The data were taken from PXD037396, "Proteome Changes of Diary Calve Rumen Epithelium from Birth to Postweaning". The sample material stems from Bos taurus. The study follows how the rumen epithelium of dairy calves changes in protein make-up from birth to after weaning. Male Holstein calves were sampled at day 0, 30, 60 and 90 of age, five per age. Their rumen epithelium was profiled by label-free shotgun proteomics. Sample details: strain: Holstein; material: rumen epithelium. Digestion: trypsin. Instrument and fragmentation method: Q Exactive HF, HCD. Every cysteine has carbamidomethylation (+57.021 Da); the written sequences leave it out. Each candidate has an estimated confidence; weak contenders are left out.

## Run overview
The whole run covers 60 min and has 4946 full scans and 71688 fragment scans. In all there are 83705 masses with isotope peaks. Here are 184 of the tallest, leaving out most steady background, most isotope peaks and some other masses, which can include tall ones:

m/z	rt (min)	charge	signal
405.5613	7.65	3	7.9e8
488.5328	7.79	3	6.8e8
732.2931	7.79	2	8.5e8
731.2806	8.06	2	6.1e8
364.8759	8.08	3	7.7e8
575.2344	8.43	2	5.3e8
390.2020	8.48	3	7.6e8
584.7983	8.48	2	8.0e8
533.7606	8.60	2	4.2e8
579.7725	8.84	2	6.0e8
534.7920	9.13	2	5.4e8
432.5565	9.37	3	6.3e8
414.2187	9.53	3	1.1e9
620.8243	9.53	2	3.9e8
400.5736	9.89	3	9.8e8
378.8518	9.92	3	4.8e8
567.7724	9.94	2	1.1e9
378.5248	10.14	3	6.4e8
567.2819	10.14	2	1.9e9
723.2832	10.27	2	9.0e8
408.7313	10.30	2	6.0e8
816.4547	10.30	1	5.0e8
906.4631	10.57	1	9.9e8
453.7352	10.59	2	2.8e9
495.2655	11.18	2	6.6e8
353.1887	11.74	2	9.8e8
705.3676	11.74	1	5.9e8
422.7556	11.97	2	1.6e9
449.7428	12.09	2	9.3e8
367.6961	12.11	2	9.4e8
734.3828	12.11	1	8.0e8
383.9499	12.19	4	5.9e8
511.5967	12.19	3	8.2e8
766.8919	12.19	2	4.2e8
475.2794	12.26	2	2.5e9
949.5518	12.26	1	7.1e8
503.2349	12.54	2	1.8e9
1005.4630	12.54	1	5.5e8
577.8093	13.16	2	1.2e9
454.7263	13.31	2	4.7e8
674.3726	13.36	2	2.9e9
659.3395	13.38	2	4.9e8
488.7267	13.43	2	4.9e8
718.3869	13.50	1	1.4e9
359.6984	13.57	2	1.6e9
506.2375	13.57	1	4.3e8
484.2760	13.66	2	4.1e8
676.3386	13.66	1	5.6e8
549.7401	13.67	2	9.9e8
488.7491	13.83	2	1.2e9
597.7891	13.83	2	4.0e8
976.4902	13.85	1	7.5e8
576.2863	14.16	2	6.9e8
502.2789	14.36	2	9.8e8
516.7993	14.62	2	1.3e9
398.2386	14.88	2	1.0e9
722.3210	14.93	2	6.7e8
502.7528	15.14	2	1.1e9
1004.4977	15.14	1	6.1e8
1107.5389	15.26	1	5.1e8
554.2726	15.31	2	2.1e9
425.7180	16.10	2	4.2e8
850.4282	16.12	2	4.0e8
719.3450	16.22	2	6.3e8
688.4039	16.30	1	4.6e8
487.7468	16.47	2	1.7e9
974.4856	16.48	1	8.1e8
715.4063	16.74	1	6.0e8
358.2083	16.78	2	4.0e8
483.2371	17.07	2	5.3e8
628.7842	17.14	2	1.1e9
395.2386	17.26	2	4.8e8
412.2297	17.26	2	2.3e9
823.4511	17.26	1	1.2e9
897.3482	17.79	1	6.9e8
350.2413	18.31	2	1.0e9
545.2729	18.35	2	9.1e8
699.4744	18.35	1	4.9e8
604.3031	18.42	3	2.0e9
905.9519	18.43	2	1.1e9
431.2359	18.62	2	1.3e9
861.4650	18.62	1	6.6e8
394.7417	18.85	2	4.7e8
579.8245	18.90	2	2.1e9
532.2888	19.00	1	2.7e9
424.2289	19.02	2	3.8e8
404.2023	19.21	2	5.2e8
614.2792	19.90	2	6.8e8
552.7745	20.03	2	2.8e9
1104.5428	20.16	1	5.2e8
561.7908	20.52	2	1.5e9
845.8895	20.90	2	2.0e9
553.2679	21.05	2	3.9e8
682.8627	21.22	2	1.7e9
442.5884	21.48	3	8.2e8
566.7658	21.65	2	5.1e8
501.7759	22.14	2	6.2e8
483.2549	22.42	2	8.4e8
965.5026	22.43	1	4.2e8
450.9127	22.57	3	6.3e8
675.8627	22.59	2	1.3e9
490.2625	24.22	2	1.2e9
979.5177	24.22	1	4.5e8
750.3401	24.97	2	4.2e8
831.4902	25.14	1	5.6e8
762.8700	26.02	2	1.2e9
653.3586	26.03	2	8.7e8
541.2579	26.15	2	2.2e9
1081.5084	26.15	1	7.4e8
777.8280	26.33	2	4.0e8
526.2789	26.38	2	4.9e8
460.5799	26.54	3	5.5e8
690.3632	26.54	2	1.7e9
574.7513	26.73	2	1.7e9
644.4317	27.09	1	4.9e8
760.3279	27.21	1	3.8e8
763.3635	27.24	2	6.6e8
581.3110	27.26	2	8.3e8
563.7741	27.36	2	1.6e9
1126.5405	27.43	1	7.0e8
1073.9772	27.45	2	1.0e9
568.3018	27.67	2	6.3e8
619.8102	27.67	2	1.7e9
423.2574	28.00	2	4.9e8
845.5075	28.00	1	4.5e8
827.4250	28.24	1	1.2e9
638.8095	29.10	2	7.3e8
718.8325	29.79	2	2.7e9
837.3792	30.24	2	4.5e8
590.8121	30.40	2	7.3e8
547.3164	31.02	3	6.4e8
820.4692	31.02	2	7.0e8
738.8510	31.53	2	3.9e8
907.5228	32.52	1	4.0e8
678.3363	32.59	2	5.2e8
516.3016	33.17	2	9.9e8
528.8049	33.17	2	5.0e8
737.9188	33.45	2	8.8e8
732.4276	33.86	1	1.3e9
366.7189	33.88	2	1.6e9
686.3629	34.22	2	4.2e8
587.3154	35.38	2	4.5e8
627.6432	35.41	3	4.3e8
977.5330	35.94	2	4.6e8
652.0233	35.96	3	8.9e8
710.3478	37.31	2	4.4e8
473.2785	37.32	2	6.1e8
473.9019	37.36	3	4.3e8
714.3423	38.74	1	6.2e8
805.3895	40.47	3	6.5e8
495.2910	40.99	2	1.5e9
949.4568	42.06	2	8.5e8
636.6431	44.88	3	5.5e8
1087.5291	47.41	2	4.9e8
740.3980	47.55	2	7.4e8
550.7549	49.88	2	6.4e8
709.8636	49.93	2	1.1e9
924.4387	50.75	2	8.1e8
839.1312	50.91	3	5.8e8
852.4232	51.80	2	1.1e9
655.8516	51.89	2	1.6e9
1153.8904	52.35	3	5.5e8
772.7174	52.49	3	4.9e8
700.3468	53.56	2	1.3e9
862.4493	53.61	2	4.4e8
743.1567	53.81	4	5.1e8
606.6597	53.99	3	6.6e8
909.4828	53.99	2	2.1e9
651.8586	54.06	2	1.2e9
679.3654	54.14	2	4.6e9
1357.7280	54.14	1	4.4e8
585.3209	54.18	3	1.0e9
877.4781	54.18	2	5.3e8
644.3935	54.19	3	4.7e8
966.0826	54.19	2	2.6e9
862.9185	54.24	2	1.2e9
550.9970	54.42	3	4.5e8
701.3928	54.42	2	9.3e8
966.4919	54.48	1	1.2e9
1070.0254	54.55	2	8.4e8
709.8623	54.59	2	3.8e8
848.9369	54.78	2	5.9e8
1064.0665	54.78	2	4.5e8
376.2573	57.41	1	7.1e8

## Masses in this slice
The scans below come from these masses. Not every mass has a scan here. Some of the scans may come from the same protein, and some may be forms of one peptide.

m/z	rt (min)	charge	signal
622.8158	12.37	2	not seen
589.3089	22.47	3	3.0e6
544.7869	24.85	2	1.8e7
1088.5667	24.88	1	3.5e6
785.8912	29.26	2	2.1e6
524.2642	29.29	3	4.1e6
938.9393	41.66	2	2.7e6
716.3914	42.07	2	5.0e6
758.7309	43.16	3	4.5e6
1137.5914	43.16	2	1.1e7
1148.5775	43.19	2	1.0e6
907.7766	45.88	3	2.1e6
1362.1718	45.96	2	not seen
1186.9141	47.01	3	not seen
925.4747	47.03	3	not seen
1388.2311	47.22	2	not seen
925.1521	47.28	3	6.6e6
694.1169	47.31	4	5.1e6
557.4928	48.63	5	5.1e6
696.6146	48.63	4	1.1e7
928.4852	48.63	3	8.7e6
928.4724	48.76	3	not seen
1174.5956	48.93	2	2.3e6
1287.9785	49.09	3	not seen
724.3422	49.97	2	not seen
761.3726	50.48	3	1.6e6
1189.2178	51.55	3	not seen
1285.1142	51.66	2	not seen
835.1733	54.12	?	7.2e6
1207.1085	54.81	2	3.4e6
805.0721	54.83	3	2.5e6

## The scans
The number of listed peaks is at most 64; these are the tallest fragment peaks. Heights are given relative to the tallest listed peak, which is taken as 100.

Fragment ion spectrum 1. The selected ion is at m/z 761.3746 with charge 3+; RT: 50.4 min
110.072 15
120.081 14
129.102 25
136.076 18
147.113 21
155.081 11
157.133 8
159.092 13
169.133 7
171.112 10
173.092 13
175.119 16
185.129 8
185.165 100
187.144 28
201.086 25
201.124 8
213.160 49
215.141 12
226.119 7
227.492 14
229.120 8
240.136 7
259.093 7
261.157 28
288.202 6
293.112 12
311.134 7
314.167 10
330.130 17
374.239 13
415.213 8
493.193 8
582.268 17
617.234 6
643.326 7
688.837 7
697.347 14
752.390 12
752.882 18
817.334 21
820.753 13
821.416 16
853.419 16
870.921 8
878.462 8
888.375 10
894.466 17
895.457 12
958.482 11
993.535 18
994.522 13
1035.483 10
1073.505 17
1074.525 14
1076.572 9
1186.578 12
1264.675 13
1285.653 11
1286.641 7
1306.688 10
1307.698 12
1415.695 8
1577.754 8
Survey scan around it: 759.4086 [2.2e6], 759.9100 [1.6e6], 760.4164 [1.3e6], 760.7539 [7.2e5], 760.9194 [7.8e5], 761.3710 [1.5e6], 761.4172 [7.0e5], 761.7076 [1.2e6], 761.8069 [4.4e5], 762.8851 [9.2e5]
Assignments: 110.072 immonium H, 129.102 y(1)-H2O, 136.076 immonium Y, 147.113 y(1), 185.165 a(2), 213.160 b(2), 261.157 y(2), 330.130 int AEE, 374.239 y(3), 493.193 int AEEY, 643.326 y(11)++, 821.416 y(7), 870.921 y(14)++, 958.482 y(8), 1035.483 y(17)++, 1073.505 y(9), 1186.578 y(10), 1285.653 y(11), 1577.754 y(13)
Ranking:
- LVAEEYYEVLDHCSSILNK - very high

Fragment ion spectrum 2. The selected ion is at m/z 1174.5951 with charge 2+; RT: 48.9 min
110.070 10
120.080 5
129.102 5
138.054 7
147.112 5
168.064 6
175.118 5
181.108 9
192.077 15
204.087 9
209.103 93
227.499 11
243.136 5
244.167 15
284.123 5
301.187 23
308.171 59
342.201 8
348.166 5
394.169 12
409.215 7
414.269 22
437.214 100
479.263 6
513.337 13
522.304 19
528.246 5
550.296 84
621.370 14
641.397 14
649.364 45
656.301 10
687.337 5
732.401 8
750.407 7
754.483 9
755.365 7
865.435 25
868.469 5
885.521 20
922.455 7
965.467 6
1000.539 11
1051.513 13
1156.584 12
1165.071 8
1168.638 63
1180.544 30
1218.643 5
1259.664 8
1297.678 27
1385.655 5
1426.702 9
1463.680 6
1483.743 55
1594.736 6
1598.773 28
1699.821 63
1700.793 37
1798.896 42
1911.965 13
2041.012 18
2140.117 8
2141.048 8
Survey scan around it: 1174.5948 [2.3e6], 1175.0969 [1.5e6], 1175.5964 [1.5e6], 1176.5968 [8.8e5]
Assignments: 110.070 immonium H, 129.102 y(1)-H2O, 147.112 y(1), 181.108 a(2), 209.103 b(2), 244.167 y(2), 284.123 int PAD, 301.187 y(3), 308.171 b(3), 342.201 int VEI, 414.269 y(4), 437.214 b(4), 479.263 int HVEI, 513.337 y(5), 522.304 a(5), 528.246 int PADMI, 550.296 b(5), 621.370 a(6), 641.397 y(6), 649.364 b(6), 732.401 b(7)-H2O, 750.407 b(7), 754.483 y(7), 865.435 b(8), 885.521 y(8), 922.455 b(9), 1000.539 y(9), 1051.513 b(10), 1168.638 y(11), 1180.544 b(11), 1297.678 y(12), 1426.702 y(13), 1463.680 b(14), 1483.743 y(14), 1598.773 y(15), 1699.821 y(16), 1798.896 y(17), 1911.965 y(18), 2041.012 y(19)
Ranking:
- AHVEIVTDGEEPADMIQVLGPK - very high

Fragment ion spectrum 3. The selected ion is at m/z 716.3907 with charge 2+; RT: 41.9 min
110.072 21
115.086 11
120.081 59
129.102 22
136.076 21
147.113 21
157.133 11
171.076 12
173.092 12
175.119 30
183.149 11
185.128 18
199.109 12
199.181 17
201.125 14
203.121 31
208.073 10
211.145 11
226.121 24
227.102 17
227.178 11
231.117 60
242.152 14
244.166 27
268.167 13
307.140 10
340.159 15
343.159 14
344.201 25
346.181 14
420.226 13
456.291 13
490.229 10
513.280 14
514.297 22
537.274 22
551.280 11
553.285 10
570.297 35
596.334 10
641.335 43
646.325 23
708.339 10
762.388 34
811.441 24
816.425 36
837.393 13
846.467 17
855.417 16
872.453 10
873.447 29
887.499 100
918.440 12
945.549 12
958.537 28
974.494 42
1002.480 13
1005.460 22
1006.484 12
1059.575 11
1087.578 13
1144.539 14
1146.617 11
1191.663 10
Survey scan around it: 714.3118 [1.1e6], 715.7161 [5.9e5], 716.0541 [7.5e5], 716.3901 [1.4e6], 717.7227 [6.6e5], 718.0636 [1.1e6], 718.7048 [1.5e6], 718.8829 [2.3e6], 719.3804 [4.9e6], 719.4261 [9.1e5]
Assignments: 136.076 immonium Y, 157.133 a(2), 175.119 y(1), 185.128 b(2), 268.167 b(3)-H2O, 514.297 y(4), 887.499 y(7), 958.537 y(8), 1059.575 y(9), 1146.617 y(10)
Ranking:
- LATSTAPYIPELR - high
Probable second peptide in the scan: MVIITGPPEAQFK, 2+, precursor 715.89. Ions: 147.113 y(1), 231.117 b(2), 344.201 b(3), 816.425 y(7), 873.447 y(8), 974.494 y(9), 1087.578 y(10)

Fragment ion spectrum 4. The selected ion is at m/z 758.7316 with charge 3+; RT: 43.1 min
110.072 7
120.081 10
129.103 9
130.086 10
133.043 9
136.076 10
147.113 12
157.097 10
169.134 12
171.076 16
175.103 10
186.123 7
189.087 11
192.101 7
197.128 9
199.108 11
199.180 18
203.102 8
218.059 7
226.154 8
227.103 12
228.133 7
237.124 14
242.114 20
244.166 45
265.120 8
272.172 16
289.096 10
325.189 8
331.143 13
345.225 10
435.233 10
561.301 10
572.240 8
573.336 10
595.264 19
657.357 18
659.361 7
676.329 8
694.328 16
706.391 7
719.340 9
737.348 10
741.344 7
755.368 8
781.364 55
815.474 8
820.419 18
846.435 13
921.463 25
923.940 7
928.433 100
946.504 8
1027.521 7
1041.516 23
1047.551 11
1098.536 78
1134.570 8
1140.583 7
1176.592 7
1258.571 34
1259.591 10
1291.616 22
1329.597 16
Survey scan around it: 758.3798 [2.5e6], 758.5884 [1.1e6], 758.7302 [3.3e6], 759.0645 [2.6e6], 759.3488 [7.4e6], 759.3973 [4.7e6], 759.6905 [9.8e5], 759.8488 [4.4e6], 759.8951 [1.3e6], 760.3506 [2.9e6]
Assignments: 129.103 y(1)-H2O, 130.086 y(1)-NH3, 136.076 immonium Y, 147.113 y(1), 226.154 y(2)-H2O, 237.124 a(2), 244.166 y(2), 265.120 b(2), 657.357 y(7), 820.419 y(8), 921.463 y(9), 1027.521 b(10), 1047.551 y(21)-NH3++, 1134.570 y(11)
Ranking:
- YTPVQQGPVGINVTYGGDAIPK - high

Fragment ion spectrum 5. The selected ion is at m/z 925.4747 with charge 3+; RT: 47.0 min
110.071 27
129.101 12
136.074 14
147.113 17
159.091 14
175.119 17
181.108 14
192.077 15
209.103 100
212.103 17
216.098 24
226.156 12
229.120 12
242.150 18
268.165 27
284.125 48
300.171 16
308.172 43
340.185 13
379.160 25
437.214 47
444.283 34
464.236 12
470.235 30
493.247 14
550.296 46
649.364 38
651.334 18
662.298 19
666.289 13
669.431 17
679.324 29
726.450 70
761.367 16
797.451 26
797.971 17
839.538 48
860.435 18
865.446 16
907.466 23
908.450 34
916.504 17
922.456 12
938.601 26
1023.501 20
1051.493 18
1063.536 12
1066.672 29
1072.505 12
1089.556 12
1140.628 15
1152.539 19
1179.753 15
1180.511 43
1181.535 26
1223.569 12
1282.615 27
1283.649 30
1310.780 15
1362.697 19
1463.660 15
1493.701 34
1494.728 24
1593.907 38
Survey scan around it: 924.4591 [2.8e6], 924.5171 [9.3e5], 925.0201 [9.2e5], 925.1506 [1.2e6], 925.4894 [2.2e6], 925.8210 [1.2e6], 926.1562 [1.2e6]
Assignments: 110.071 immonium H, 129.101 y(1)-H2O, 147.113 y(1), 181.108 a(2), 209.103 b(2), 226.156 int PK, 229.120 int VE, 242.150 int IQ, 268.165 int LGP, 284.125 int PAD, 308.172 b(3), 437.214 b(4), 444.283 y(4), 550.296 b(5), 649.364 b(6), 669.431 y(6), 726.450 y(7), 797.451 y(15)++, 839.538 y(8), 865.446 b(8), 922.456 b(9), 938.601 y(9), 1051.493 b(10), 1066.672 y(10), 1179.753 y(11), 1310.780 y(12), 1463.660 b(14), 1593.907 y(15)
Ranking:
- AHVEIVTDGEEPADMIQVLGPKPSLK isolated at M+1 - very low

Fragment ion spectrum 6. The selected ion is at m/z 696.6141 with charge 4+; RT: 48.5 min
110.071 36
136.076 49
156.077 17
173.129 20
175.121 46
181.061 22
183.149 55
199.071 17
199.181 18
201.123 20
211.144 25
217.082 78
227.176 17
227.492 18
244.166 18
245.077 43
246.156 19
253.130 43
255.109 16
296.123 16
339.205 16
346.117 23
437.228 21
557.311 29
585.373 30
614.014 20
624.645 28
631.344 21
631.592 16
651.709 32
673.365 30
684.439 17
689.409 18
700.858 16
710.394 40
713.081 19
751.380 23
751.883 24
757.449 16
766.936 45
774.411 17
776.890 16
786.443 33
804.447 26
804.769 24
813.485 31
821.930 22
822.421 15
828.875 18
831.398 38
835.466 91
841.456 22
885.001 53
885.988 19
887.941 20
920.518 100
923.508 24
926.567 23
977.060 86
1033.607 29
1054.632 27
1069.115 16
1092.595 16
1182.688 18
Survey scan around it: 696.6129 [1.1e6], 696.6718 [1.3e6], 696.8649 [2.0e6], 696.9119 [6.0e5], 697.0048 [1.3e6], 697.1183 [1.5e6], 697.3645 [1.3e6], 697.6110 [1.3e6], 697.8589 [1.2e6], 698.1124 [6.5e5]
Assignments: 110.071 immonium H, 175.121 y(1), 199.181 int IL-CO, 217.082 a(2), 227.176 int IL, 245.077 b(2), 346.117 int GGCA, 557.311 y(14)+++, 614.014 y(16)+++, 651.709 y(17)+++, 689.409 y(18)+++, 710.394 y(12)++, 713.081 y(19)+++, 766.936 y(13)++, 804.447 y(22)+++, 835.466 y(14)++, 885.001 y(15)++, 920.518 y(16)++, 977.060 y(17)++, 1033.607 y(18)++, 1069.115 y(19)++
Ranking:
- DEQGGCAILAVHLNTLLGERPVQHR - high

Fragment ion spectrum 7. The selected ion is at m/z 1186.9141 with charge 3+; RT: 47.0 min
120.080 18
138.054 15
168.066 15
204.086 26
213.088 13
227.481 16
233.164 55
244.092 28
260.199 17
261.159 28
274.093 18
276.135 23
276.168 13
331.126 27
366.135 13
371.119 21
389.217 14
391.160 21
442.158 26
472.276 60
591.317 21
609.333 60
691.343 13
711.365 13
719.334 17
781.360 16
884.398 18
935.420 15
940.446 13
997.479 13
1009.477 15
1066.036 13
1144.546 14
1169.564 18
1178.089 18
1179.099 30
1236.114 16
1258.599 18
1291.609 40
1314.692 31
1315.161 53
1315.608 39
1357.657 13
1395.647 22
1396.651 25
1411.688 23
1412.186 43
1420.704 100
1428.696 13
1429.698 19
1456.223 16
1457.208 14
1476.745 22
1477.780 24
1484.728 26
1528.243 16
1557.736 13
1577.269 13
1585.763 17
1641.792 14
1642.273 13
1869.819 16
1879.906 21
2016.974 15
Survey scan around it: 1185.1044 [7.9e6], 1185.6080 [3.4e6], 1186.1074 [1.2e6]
Assignments: 120.080 immonium F, 213.088 int PD, 233.164 a(2), 244.092 int QD, 260.199 y(2), 261.159 b(2), 276.135 int FQ, 331.126 int QDS, 389.217 b(3), 391.160 int FQD, 472.276 y(4), 591.317 y(5)-H2O, 609.333 y(5), 691.343 a(7), 719.334 b(7), 884.398 y(7), 940.446 y(16)++, 997.479 y(8), 1144.546 y(9), 1179.099 y(20)++, 1258.599 y(10), 1357.657 y(11), 1411.688 b(14)-H2O, 1412.186 y(25)-NH3++, 1420.704 y(25)++, 1428.696 y(12), 1429.698 b(14), 1456.223 y(26)++, 1484.728 y(27)++, 1528.243 y(28)++, 1557.736 y(13), 1577.269 y(29)-NH3++, 1585.763 y(29)++, 1879.906 y(16), 2016.974 y(17)
Ranking:
- LFQDSGAPDGTLNIIHGQHEAVNFICDHPDIK - very high

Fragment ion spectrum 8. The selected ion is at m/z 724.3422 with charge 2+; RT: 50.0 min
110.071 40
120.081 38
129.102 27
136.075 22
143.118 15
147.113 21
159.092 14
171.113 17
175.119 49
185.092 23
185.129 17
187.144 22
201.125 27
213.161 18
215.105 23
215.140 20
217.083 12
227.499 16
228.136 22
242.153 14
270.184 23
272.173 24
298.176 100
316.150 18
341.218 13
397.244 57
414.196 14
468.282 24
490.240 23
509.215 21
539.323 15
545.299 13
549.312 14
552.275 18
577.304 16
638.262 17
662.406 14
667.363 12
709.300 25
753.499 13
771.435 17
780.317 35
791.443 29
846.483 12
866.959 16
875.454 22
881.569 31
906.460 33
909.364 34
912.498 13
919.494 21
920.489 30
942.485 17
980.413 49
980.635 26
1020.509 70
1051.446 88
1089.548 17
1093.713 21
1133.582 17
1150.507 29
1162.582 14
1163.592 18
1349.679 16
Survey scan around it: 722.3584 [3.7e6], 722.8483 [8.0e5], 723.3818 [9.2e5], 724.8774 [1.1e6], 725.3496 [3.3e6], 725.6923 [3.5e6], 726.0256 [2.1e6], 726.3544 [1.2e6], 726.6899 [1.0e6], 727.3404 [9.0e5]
Assignments: 175.119 y(1), 185.092 b(2), 270.184 a(3), 298.176 b(3), 397.244 b(4), 468.282 b(5), 509.215 y(4), 539.323 b(6), 638.262 y(5), 709.300 y(6), 909.364 y(8), 980.413 y(9), 1051.446 y(10), 1150.507 y(11)
Ranking:
- [+42.0106]-AALVAAEAAESCSR - very high

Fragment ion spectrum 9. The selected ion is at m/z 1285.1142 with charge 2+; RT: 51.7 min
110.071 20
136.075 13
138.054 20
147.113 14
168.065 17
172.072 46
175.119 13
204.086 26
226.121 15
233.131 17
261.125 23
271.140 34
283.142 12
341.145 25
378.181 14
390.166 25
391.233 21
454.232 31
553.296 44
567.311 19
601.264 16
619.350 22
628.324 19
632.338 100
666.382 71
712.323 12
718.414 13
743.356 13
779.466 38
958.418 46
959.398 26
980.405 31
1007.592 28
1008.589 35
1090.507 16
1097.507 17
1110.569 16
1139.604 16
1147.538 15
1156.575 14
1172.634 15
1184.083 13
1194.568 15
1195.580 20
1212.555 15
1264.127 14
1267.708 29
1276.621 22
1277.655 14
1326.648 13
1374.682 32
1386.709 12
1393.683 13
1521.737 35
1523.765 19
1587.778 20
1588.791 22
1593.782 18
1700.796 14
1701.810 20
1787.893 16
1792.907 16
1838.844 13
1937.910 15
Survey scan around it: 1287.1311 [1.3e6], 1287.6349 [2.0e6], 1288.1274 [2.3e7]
Assignments: 110.071 immonium H, 136.075 immonium Y, 147.113 y(1), 233.131 a(2), 261.125 b(2), 390.166 b(3), 391.233 y(3), 601.264 b(6)-H2O, 628.324 y(12)-H2O++, 632.338 y(6), 1110.569 y(11), 1195.580 b(11), 1276.621 parent-NH3++, 1374.682 y(13), 1587.778 y(15), 1588.791 y(15) iso1, 1787.893 y(17), 1838.844 b(17), 1937.910 b(18)
Ranking:
- PYEAGTYSLNVTYGGHQVPGSPFK - high

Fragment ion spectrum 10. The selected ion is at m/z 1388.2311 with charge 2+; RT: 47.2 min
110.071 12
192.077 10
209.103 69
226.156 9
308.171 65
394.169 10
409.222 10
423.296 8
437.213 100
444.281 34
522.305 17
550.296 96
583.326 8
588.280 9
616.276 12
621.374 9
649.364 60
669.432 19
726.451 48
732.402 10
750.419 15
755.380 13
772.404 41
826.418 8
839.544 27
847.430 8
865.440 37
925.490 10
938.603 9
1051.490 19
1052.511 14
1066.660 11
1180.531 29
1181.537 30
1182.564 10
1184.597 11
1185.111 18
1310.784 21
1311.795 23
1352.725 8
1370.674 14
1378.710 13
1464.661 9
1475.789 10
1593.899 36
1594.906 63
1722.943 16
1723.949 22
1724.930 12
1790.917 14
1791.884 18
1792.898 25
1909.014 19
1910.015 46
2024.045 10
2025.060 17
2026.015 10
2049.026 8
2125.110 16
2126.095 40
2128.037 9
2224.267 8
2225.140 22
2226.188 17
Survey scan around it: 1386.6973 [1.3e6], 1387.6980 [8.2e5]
Assignments: 110.071 immonium H, 209.103 b(2), 226.156 int PK, 308.171 b(3), 409.222 a(4), 437.213 b(4), 444.281 y(4), 522.305 a(5), 550.296 b(5), 621.374 a(6), 649.364 b(6), 669.432 y(6), 726.451 y(7), 732.402 b(7)-H2O, 750.419 b(7), 839.544 y(8), 847.430 b(8)-H2O, 865.440 b(8), 938.603 y(9), 1066.660 y(10), 1180.531 b(11), 1181.537 b(11) iso1, 1310.784 y(12), 1311.795 y(12) iso1, 1378.710 parent-NH3++, 1593.899 y(15), 1594.906 y(15) iso1, 1722.943 y(16), 1723.949 y(16) iso1, 1909.014 y(18), 1910.015 y(18) iso1, 2024.045 y(19), 2025.060 y(19) iso1
Ranking:
- AHVEIVTDGEEPADMIQVLGPKPSLK isolated at M+2 - very high

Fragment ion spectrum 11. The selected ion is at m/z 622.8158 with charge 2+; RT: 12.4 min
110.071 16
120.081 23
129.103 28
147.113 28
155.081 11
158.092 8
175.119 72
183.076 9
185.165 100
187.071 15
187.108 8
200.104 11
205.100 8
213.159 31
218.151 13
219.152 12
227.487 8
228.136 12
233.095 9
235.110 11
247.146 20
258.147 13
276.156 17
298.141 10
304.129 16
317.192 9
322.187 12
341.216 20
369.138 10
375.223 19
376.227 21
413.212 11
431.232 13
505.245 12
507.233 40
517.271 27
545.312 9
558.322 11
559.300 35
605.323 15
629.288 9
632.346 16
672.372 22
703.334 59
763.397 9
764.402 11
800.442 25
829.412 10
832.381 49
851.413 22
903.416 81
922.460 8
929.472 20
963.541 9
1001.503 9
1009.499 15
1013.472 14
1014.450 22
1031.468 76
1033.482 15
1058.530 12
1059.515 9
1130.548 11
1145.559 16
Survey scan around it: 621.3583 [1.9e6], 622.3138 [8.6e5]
Assignments: 158.092 y(1)-NH3, 175.119 y(1), 187.108 b(2), 298.141 b(3)-H2O, 431.232 y(3), 559.300 y(4), 672.372 y(5), 800.442 y(6), 929.472 y(7), 1058.530 y(8), 1145.559 y(9)
Ranking:
- VSEEQLQQQR - very high
Probable second peptide in the scan: IVQAEGEAEAAR, 2+, precursor 622.32. Ions: 213.159 b(2), 317.192 y(3), 341.216 b(3), 517.271 y(5), 703.334 y(7), 832.381 y(8), 903.416 y(9), 1130.548 y(11)

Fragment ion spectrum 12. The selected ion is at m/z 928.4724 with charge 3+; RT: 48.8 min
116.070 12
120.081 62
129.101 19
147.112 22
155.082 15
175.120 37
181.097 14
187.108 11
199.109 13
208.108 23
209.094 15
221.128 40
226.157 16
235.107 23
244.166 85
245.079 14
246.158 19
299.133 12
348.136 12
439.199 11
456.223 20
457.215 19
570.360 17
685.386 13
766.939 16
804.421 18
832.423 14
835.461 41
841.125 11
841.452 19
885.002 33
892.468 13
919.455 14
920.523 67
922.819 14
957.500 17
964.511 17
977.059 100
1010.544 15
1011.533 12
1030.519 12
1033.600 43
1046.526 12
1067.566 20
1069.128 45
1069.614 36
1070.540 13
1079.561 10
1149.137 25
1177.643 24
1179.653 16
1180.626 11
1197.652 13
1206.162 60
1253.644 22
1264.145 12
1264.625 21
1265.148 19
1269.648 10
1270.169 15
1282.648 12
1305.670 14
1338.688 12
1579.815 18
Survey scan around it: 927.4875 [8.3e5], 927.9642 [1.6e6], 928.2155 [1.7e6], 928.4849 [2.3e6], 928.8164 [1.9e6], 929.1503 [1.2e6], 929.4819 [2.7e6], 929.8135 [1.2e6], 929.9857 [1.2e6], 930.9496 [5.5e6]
The same neutral mass as scan 6, at another charge and at about the same time. The peaks in common include that scan's y(1), y(13)++, y(14)++, y(15)++, y(16)++, y(17)++, y(18)++ and y(19)++.
Assignments: 175.120 y(1), 245.079 b(2), 766.939 y(13)++, 835.461 y(14)++, 885.002 y(15)++, 920.523 y(16)++, 922.819 parent-NH3+++, 977.059 y(17)++, 1033.600 y(18)++, 1069.128 y(19)++, 1149.137 y(20)++, 1177.643 y(21)++, 1197.652 y(22)-NH3++, 1206.162 y(22)++, 1270.169 y(23)++
Ranking:
- DEQGGCAILAVHLNTLLGERPVQHR - high

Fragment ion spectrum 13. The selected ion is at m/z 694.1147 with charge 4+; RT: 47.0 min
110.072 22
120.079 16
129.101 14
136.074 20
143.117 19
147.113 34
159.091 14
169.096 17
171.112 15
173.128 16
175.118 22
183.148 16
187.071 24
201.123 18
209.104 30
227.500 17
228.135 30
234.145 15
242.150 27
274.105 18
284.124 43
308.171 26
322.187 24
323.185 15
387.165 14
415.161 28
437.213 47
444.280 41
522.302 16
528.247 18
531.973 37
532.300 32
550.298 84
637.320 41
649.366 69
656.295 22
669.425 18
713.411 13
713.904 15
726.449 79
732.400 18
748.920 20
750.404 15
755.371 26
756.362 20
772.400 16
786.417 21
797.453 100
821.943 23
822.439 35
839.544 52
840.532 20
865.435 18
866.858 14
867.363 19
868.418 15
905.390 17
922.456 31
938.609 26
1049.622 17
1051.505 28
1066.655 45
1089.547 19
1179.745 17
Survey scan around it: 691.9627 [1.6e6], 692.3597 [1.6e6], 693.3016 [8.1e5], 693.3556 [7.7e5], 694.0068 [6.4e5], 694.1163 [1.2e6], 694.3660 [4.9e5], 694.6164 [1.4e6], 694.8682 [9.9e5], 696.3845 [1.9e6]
Against scan 2, this peptide measures about 425.25 Da heavier. Recurring here: that scan's b(4), b(5), b(6), b(7), b(8), b(9), b(10) and y(1). Moved by the same mass: that scan's y(2) to 669.425 (y(6) here), y(3) to 726.449 (y(7) here), y(5) to 938.609 (y(9) here), y(6) to 1066.655 (y(10) here), y(7) to 1179.745 (y(11) here).
Assignments: 110.072 immonium H, 129.101 y(1)-H2O, 143.117 int LG-CO, 147.113 y(1), 169.096 int PA, 171.112 int LG, 173.128 int VT-CO, 187.071 int GE, 201.123 int VT, 209.104 b(2), 228.135 int QV, 242.150 int IQ, 274.105 int TDG, 284.124 int PAD, 308.171 b(3), 415.161 int PADM, 437.213 b(4), 444.280 y(4), 522.302 a(5), 528.247 int PADMI, 531.973 y(15)+++, 550.298 b(5), 649.366 b(6), 669.425 y(6), 713.411 y(13)++, 726.449 y(7), 732.400 b(7)-H2O, 748.920 y(14)++, 750.404 b(7), 797.453 y(15)++, 839.544 y(8), 865.435 b(8), 922.456 b(9), 938.609 y(9), 1049.622 y(10)-NH3, 1051.505 b(10), 1066.655 y(10), 1179.745 y(11)
Ranking:
- AHVEIVTDGEEPADMIQVLGPKPSLK - very high

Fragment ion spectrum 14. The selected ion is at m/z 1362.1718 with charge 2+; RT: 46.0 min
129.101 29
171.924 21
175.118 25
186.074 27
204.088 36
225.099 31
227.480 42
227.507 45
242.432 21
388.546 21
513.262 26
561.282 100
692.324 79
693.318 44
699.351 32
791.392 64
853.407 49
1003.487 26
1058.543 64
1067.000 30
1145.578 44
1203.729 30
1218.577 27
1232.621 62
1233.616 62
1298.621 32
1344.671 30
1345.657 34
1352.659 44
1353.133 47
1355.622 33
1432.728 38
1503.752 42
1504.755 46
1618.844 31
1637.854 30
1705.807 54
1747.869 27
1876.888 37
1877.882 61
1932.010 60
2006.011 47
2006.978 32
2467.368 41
Assignments: 175.118 y(1), 513.262 b(5)-H2O, 561.282 y(5), 692.324 y(6), 699.351 b(6)-H2O, 791.392 y(7), 1058.543 y(10), 1145.578 y(11), 1218.577 b(10), 1232.621 y(12), 1233.616 y(12) iso1, 1352.659 parent-NH3++, 1432.728 y(14), 1503.752 y(15), 1504.755 y(15) iso1, 1747.869 y(17), 1876.888 y(18), 1877.882 y(18) iso1
Ranking:
- TITSQWKEEDASLSSPAVVMPTMGR isolated at M+2 - high

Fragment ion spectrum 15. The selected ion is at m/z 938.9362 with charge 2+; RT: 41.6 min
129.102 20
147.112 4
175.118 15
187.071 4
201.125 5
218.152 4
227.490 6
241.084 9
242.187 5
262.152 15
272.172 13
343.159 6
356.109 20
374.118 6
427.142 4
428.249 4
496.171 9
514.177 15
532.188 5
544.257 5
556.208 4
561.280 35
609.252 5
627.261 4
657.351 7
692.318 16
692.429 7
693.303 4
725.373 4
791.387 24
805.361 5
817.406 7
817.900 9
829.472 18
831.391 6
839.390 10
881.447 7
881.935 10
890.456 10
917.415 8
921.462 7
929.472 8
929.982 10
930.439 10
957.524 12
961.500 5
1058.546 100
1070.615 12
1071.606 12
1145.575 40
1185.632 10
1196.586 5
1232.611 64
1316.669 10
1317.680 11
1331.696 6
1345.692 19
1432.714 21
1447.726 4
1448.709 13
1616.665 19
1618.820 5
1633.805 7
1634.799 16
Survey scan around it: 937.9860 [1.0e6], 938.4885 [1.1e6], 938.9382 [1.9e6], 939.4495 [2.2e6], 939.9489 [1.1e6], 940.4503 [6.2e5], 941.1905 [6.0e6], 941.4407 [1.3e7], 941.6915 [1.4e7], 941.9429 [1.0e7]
Assignments: 175.118 y(1), 187.071 int DA, 201.125 int SL, 241.084 b(2)-H2O, 343.159 int SSPA, 356.109 b(3)-H2O, 374.118 b(3), 427.142 b(4)-H2O, 514.177 b(5)-H2O, 532.188 b(5), 544.257 y(5)-NH3, 561.280 y(5), 627.261 b(6)-H2O, 692.318 y(6), 791.387 y(7), 890.456 y(8), 961.500 y(9), 1058.546 y(10), 1145.575 y(11), 1232.611 y(12), 1345.692 y(13), 1432.714 y(14)
Ranking:
- EEDASLSSPAVVMPTMGR - very high

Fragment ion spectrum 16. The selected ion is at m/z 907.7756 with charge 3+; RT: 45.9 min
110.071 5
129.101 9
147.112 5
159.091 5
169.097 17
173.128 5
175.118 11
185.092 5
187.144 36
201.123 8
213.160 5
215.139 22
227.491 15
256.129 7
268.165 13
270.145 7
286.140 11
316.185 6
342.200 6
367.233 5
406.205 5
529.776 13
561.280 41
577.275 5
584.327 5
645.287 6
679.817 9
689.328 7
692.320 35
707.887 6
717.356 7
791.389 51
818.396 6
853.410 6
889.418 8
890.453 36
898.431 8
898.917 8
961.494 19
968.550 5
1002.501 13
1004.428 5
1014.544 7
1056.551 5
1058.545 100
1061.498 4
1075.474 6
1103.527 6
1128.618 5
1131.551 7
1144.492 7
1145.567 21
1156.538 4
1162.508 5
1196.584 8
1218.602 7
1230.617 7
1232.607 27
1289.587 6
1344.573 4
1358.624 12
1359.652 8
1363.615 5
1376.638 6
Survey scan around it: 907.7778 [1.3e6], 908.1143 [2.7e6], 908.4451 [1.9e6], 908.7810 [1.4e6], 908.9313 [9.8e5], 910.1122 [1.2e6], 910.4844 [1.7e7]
Compared with scan 15, the neutral mass is about 844.45 Da heavier. Recurring here: that scan's y(5), y(6), y(7), y(8), y(9), y(10), y(11) and y(12). Moved by the same mass: scan 15's b(5) to 1376.638 (b(12) here).
Assignments: 159.091 immonium W, 169.097 int PA, 173.128 int SL-CO, 175.118 y(1), 185.092 int SP, 187.144 a(2), 201.123 int SL, 215.139 b(2), 256.129 int SPA, 268.165 int PAV, 316.185 b(3), 367.233 int PAVV, 529.776 y(10)++, 561.280 y(5), 679.817 b(12)-H2O++, 692.320 y(6), 717.356 b(6), 791.389 y(7), 890.453 y(8), 961.494 y(9), 1058.545 y(10), 1103.527 b(9), 1145.567 y(11), 1232.607 y(12), 1289.587 b(11), 1358.624 b(12)-H2O, 1376.638 b(12)
Ranking:
- TITSQWKEEDASLSSPAVVMPTMGR - very high

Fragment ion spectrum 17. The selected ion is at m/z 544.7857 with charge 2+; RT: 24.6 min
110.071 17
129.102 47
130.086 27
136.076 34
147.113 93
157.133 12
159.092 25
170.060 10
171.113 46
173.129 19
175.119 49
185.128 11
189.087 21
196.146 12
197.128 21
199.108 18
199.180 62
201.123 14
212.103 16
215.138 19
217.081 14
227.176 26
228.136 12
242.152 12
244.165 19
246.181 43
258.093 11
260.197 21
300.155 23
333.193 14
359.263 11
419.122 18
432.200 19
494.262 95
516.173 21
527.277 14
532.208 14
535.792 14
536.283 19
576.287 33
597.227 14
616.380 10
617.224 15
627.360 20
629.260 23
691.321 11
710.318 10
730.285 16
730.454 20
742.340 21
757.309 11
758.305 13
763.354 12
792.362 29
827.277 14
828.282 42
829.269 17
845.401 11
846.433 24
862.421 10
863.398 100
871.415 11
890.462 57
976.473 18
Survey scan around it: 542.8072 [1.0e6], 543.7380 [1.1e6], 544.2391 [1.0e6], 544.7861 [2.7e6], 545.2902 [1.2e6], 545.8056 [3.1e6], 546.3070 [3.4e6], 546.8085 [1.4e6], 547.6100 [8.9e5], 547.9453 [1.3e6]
Assignments: 129.102 y(1)-H2O, 130.086 y(1)-NH3, 147.113 y(1), 171.113 a(2), 199.108 b(2), 246.181 y(2), 359.263 y(3), 419.122 int CEE, 494.262 y(8)++, 516.173 int PCEE, 532.208 int CEEI, 617.224 b(5), 629.260 int PCEEI, 742.340 int PCEEIL, 890.462 y(7)
Ranking:
- TPCEEILVK - very high

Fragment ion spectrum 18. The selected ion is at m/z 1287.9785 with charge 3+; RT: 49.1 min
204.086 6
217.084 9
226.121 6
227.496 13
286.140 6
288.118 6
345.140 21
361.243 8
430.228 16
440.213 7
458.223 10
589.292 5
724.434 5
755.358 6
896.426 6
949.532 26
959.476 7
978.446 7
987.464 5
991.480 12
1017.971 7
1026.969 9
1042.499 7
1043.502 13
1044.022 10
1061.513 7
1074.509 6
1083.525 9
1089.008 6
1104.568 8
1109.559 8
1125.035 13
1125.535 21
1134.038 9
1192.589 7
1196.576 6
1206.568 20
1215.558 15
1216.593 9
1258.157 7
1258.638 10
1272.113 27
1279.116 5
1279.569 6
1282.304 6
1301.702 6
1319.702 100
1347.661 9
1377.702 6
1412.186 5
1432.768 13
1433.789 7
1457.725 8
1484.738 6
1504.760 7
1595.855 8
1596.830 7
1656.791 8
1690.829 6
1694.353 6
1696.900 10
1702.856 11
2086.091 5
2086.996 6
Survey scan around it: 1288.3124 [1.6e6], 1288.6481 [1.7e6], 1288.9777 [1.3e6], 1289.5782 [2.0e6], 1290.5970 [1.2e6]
Assignments: 217.084 b(2), 226.121 int PGA, 288.118 b(3), 345.140 b(4), 361.243 y(3), 430.228 a(5), 440.213 b(5)-H2O, 458.223 b(5), 724.434 y(6), 755.358 b(8), 949.532 y(9), 991.480 b(10), 1017.971 b(20)-H2O++, 1026.969 b(20)++, 1074.509 b(21)-H2O++, 1083.525 b(21)++, 1104.568 b(11), 1109.559 y(10), 1125.035 b(22)-H2O++, 1125.535 b(22)-NH3++, 1134.038 b(22)++, 1206.568 b(23)-H2O++, 1215.558 b(23)++, 1258.157 y(23)++, 1272.113 b(24)++, 1282.304 parent-NH3+++, 1301.702 y(12)-H2O, 1319.702 y(12), 1347.661 b(13), 1432.768 y(13), 1484.738 b(14), 1504.760 y(27)++, 1595.855 y(14), 1656.791 b(16), 1694.353 y(31)-NH3++, 1696.900 y(15), 1702.856 y(31)++
Ranking:
- SEAGLPAEVHIQDHGDGTHTITYIPLCPGAYTVTIK - very high

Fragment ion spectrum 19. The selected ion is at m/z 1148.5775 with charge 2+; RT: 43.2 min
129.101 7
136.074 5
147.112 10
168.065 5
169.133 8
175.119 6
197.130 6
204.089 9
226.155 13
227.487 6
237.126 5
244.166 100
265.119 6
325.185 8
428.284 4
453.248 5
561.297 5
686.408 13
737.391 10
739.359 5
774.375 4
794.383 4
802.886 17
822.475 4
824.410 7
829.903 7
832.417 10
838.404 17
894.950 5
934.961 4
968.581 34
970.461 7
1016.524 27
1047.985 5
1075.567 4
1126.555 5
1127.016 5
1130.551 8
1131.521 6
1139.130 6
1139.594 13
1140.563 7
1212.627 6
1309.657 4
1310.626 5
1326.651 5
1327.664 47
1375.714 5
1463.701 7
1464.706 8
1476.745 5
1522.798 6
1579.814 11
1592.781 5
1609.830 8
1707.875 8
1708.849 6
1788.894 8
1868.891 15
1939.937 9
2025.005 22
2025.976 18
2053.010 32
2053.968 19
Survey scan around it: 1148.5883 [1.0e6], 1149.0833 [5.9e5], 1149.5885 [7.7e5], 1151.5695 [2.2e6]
Assignments: no assignments
Ranking: unidentified

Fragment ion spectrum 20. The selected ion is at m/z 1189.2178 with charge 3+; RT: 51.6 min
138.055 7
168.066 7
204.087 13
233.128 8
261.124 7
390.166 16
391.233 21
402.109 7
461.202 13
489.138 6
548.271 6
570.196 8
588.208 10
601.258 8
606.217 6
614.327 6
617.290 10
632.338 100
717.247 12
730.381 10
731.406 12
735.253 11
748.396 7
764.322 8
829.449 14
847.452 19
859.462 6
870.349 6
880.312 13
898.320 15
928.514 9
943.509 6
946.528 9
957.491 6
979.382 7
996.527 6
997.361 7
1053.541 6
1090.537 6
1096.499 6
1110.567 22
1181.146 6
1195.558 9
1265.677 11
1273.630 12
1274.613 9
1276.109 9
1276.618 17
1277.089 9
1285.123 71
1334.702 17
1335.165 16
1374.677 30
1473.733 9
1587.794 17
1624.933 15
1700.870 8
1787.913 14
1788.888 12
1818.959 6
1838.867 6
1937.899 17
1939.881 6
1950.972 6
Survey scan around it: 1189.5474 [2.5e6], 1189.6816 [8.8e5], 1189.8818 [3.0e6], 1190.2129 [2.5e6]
Compared with scan 9, this peptide measures about 996.42 Da heavier. Recurring here: scan 9's y(3), y(6), y(11), y(13), y(15) and y(17).
Assignments: 233.128 int PY-CO, 261.124 int PY, 390.166 int PYE, 391.233 y(3), 402.109 b(4)-H2O, 461.202 int PYEA, 489.138 b(5)-H2O, 588.208 b(6)-H2O, 606.217 b(6), 614.327 y(6)-H2O, 632.338 y(6), 717.247 b(7)-H2O, 731.406 y(7), 735.253 b(7), 859.462 y(8), 880.312 b(8)-H2O, 898.320 b(8), 979.382 b(9)-H2O, 996.527 y(9), 1053.541 y(10), 1090.537 y(21)++, 1110.567 y(11), 1273.630 y(12), 1276.109 y(24)-H2O++, 1276.618 y(24)-NH3++, 1285.123 y(24)++, 1374.677 y(13), 1473.733 y(14), 1587.794 y(15), 1700.870 y(16), 1787.913 y(17), 1950.972 y(18)
Ranking:
- DGSCSVEYVPYEAGTYSLNVTYGGHQVPGSPFK - very high

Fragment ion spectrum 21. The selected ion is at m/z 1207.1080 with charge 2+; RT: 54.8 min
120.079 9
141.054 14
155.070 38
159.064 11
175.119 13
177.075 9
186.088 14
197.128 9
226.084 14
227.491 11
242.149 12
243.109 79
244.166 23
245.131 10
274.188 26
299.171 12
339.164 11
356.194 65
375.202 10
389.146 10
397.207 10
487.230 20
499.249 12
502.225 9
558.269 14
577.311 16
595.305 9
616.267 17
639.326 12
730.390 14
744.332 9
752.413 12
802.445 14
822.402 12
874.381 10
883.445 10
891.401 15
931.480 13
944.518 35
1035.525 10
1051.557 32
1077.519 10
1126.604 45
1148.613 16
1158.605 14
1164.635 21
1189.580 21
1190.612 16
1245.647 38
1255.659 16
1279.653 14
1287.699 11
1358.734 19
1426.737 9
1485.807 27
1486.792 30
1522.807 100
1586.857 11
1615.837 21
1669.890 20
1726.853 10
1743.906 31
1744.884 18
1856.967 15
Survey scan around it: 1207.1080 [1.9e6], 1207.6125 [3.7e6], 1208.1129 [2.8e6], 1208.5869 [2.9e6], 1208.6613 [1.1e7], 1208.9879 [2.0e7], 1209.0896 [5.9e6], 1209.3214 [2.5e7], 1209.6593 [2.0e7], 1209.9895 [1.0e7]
Assignments: 120.079 immonium F, 226.084 b(2)-NH3, 243.109 b(2), 244.166 y(2), 339.164 b(3)-NH3, 356.194 b(3), 375.202 y(3), 389.146 int MEQ, 397.207 int PGIE, 487.230 b(4), 502.225 int EQFP, 616.267 b(5), 639.326 int PWLNQ, 730.390 y(6), 744.332 b(6), 752.413 int PWLNQI, 874.381 b(7)-NH3, 891.401 b(7), 1126.604 y(9), 1255.659 y(10), 1522.807 y(13), 1669.890 y(14)
Ranking:
- NQLMEQFPGIEPWLNQIMPK - very high

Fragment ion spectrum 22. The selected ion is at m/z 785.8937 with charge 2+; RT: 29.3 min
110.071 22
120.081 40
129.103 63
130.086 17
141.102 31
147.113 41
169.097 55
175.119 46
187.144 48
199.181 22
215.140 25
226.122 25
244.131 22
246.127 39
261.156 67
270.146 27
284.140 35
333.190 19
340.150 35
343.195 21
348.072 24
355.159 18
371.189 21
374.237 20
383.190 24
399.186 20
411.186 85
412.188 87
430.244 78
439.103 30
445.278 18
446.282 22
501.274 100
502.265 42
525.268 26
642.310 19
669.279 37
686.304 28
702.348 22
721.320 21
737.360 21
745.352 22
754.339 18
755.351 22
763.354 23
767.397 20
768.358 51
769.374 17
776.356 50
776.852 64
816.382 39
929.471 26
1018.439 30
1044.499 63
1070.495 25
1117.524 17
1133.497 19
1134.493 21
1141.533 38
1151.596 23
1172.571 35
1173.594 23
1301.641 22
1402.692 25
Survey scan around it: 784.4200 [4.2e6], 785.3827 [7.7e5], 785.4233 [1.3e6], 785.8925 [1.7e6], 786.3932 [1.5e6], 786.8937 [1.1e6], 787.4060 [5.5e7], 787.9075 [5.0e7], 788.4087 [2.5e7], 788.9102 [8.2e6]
Assignments: 129.103 y(1)-H2O, 130.086 y(1)-NH3, 141.102 a(2), 147.113 y(1), 169.097 b(2), 270.146 b(3), 333.190 y(2), 371.189 a(4), 399.186 b(4), 430.244 y(3), 501.274 y(4), 642.310 b(6), 737.360 y(13)++, 745.352 y(6), 816.382 y(7), 929.471 y(8), 1044.499 y(9), 1070.495 b(10), 1141.533 b(11), 1172.571 y(10), 1301.641 y(11), 1402.692 y(12)
Ranking:
- PATEKDLAEDAPWK - very high

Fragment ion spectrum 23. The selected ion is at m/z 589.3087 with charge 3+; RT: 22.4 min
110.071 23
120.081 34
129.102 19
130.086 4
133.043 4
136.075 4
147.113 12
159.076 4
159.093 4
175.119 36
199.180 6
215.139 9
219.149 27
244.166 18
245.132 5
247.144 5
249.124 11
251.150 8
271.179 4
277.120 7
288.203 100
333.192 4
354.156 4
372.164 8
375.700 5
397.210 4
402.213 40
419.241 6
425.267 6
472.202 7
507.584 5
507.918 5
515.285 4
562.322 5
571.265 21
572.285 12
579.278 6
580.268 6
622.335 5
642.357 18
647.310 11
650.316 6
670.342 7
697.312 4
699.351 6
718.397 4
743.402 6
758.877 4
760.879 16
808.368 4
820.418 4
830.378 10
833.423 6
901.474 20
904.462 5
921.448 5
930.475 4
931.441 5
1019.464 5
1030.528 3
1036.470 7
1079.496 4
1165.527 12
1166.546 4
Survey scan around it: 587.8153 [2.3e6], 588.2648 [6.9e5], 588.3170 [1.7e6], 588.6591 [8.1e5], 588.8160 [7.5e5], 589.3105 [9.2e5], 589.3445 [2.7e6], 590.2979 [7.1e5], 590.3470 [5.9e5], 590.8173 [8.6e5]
Assignments: no assignments
Ranking: unassigned

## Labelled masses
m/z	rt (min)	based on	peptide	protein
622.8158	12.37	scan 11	VSEEQLQQQR	CDC42BPG
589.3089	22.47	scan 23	not assigned	-
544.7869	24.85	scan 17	TPCEEILVK	FLNA
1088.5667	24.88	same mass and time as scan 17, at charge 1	TPCEEILVK	FLNA
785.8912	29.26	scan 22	PATEKDLAEDAPWK	FLNA
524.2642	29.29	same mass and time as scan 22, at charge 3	PATEKDLAEDAPWK	FLNA
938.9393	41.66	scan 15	EEDASLSSPAVVMPTMGR	ALDH6A1
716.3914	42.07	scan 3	LATSTAPYIPELR	CDC42BPG
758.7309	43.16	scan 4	YTPVQQGPVGINVTYGGDAIPK	FLNA
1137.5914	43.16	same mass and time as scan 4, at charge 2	YTPVQQGPVGINVTYGGDAIPK	FLNA
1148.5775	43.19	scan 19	not assigned	-
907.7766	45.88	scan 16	TITSQWKEEDASLSSPAVVMPTMGR	ALDH6A1
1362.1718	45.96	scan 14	TITSQWKEEDASLSSPAVVMPTMGR isolated at M+2	ALDH6A1
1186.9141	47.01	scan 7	LFQDSGAPDGTLNIIHGQHEAVNFICDHPDIK	ALDH6A1
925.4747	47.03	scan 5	AHVEIVTDGEEPADMIQVLGPKPSLK isolated at M+1 (only a guess)	CAPG, if the peptide is right
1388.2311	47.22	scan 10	AHVEIVTDGEEPADMIQVLGPKPSLK isolated at M+2	CAPG
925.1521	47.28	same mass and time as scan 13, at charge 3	AHVEIVTDGEEPADMIQVLGPKPSLK	CAPG
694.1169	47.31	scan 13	AHVEIVTDGEEPADMIQVLGPKPSLK	CAPG
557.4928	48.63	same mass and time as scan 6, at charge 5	DEQGGCAILAVHLNTLLGERPVQHR	CAPG
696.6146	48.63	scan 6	DEQGGCAILAVHLNTLLGERPVQHR	CAPG
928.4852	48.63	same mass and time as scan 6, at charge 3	DEQGGCAILAVHLNTLLGERPVQHR	CAPG
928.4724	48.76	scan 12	DEQGGCAILAVHLNTLLGERPVQHR	CAPG
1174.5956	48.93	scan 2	AHVEIVTDGEEPADMIQVLGPK	CAPG
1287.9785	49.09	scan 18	SEAGLPAEVHIQDHGDGTHTITYIPLCPGAYTVTIK	FLNA
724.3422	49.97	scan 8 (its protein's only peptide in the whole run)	[+42.0106]-AALVAAEAAESCSR	DPH1 (rests on one peptide)
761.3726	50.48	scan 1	LVAEEYYEVLDHCSSILNK	AIP
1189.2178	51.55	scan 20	DGSCSVEYVPYEAGTYSLNVTYGGHQVPGSPFK	FLNA
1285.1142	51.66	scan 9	PYEAGTYSLNVTYGGHQVPGSPFK	FLNA
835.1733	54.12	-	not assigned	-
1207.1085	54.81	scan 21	NQLMEQFPGIEPWLNQIMPK	PUA domain-containing protein (A0AAA9SNR2)
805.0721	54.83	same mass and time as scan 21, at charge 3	NQLMEQFPGIEPWLNQIMPK	PUA domain-containing protein (A0AAA9SNR2)

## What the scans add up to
- Scans 2, 6, 10, 12 and 13: 3 peptides of Macrophage-capping protein (CAPG, Q865V6). These scans cover residues 72-96 and 207-232 of its 349 residues. Scan 5 may belong here too.
- Scans 3 and 11: 2 peptides of Serine/threonine-protein kinase MRCK gamma (CDC42BPG, A0A3Q1MA37). These scans cover residues 344-356 and 1423-1432 of its 1561 residues.
- Scans 4, 9, 17, 18, 20 and 22: 6 peptides of Filamin A (FLNA, F1N169). These scans cover residues 29-42, 937-958, 1199-1234, 1407-1439 and 2599-2607 of its 2647 residues.
- Scans 7, 14, 15 and 16: 3 peptides of Methylmalonate-semialdehyde/malonate-semialdehyde dehydrogenase [acylating], mitochondrial (ALDH6A1, Q07536). These scans cover residues 226-257 and 513-537 of its 537 residues.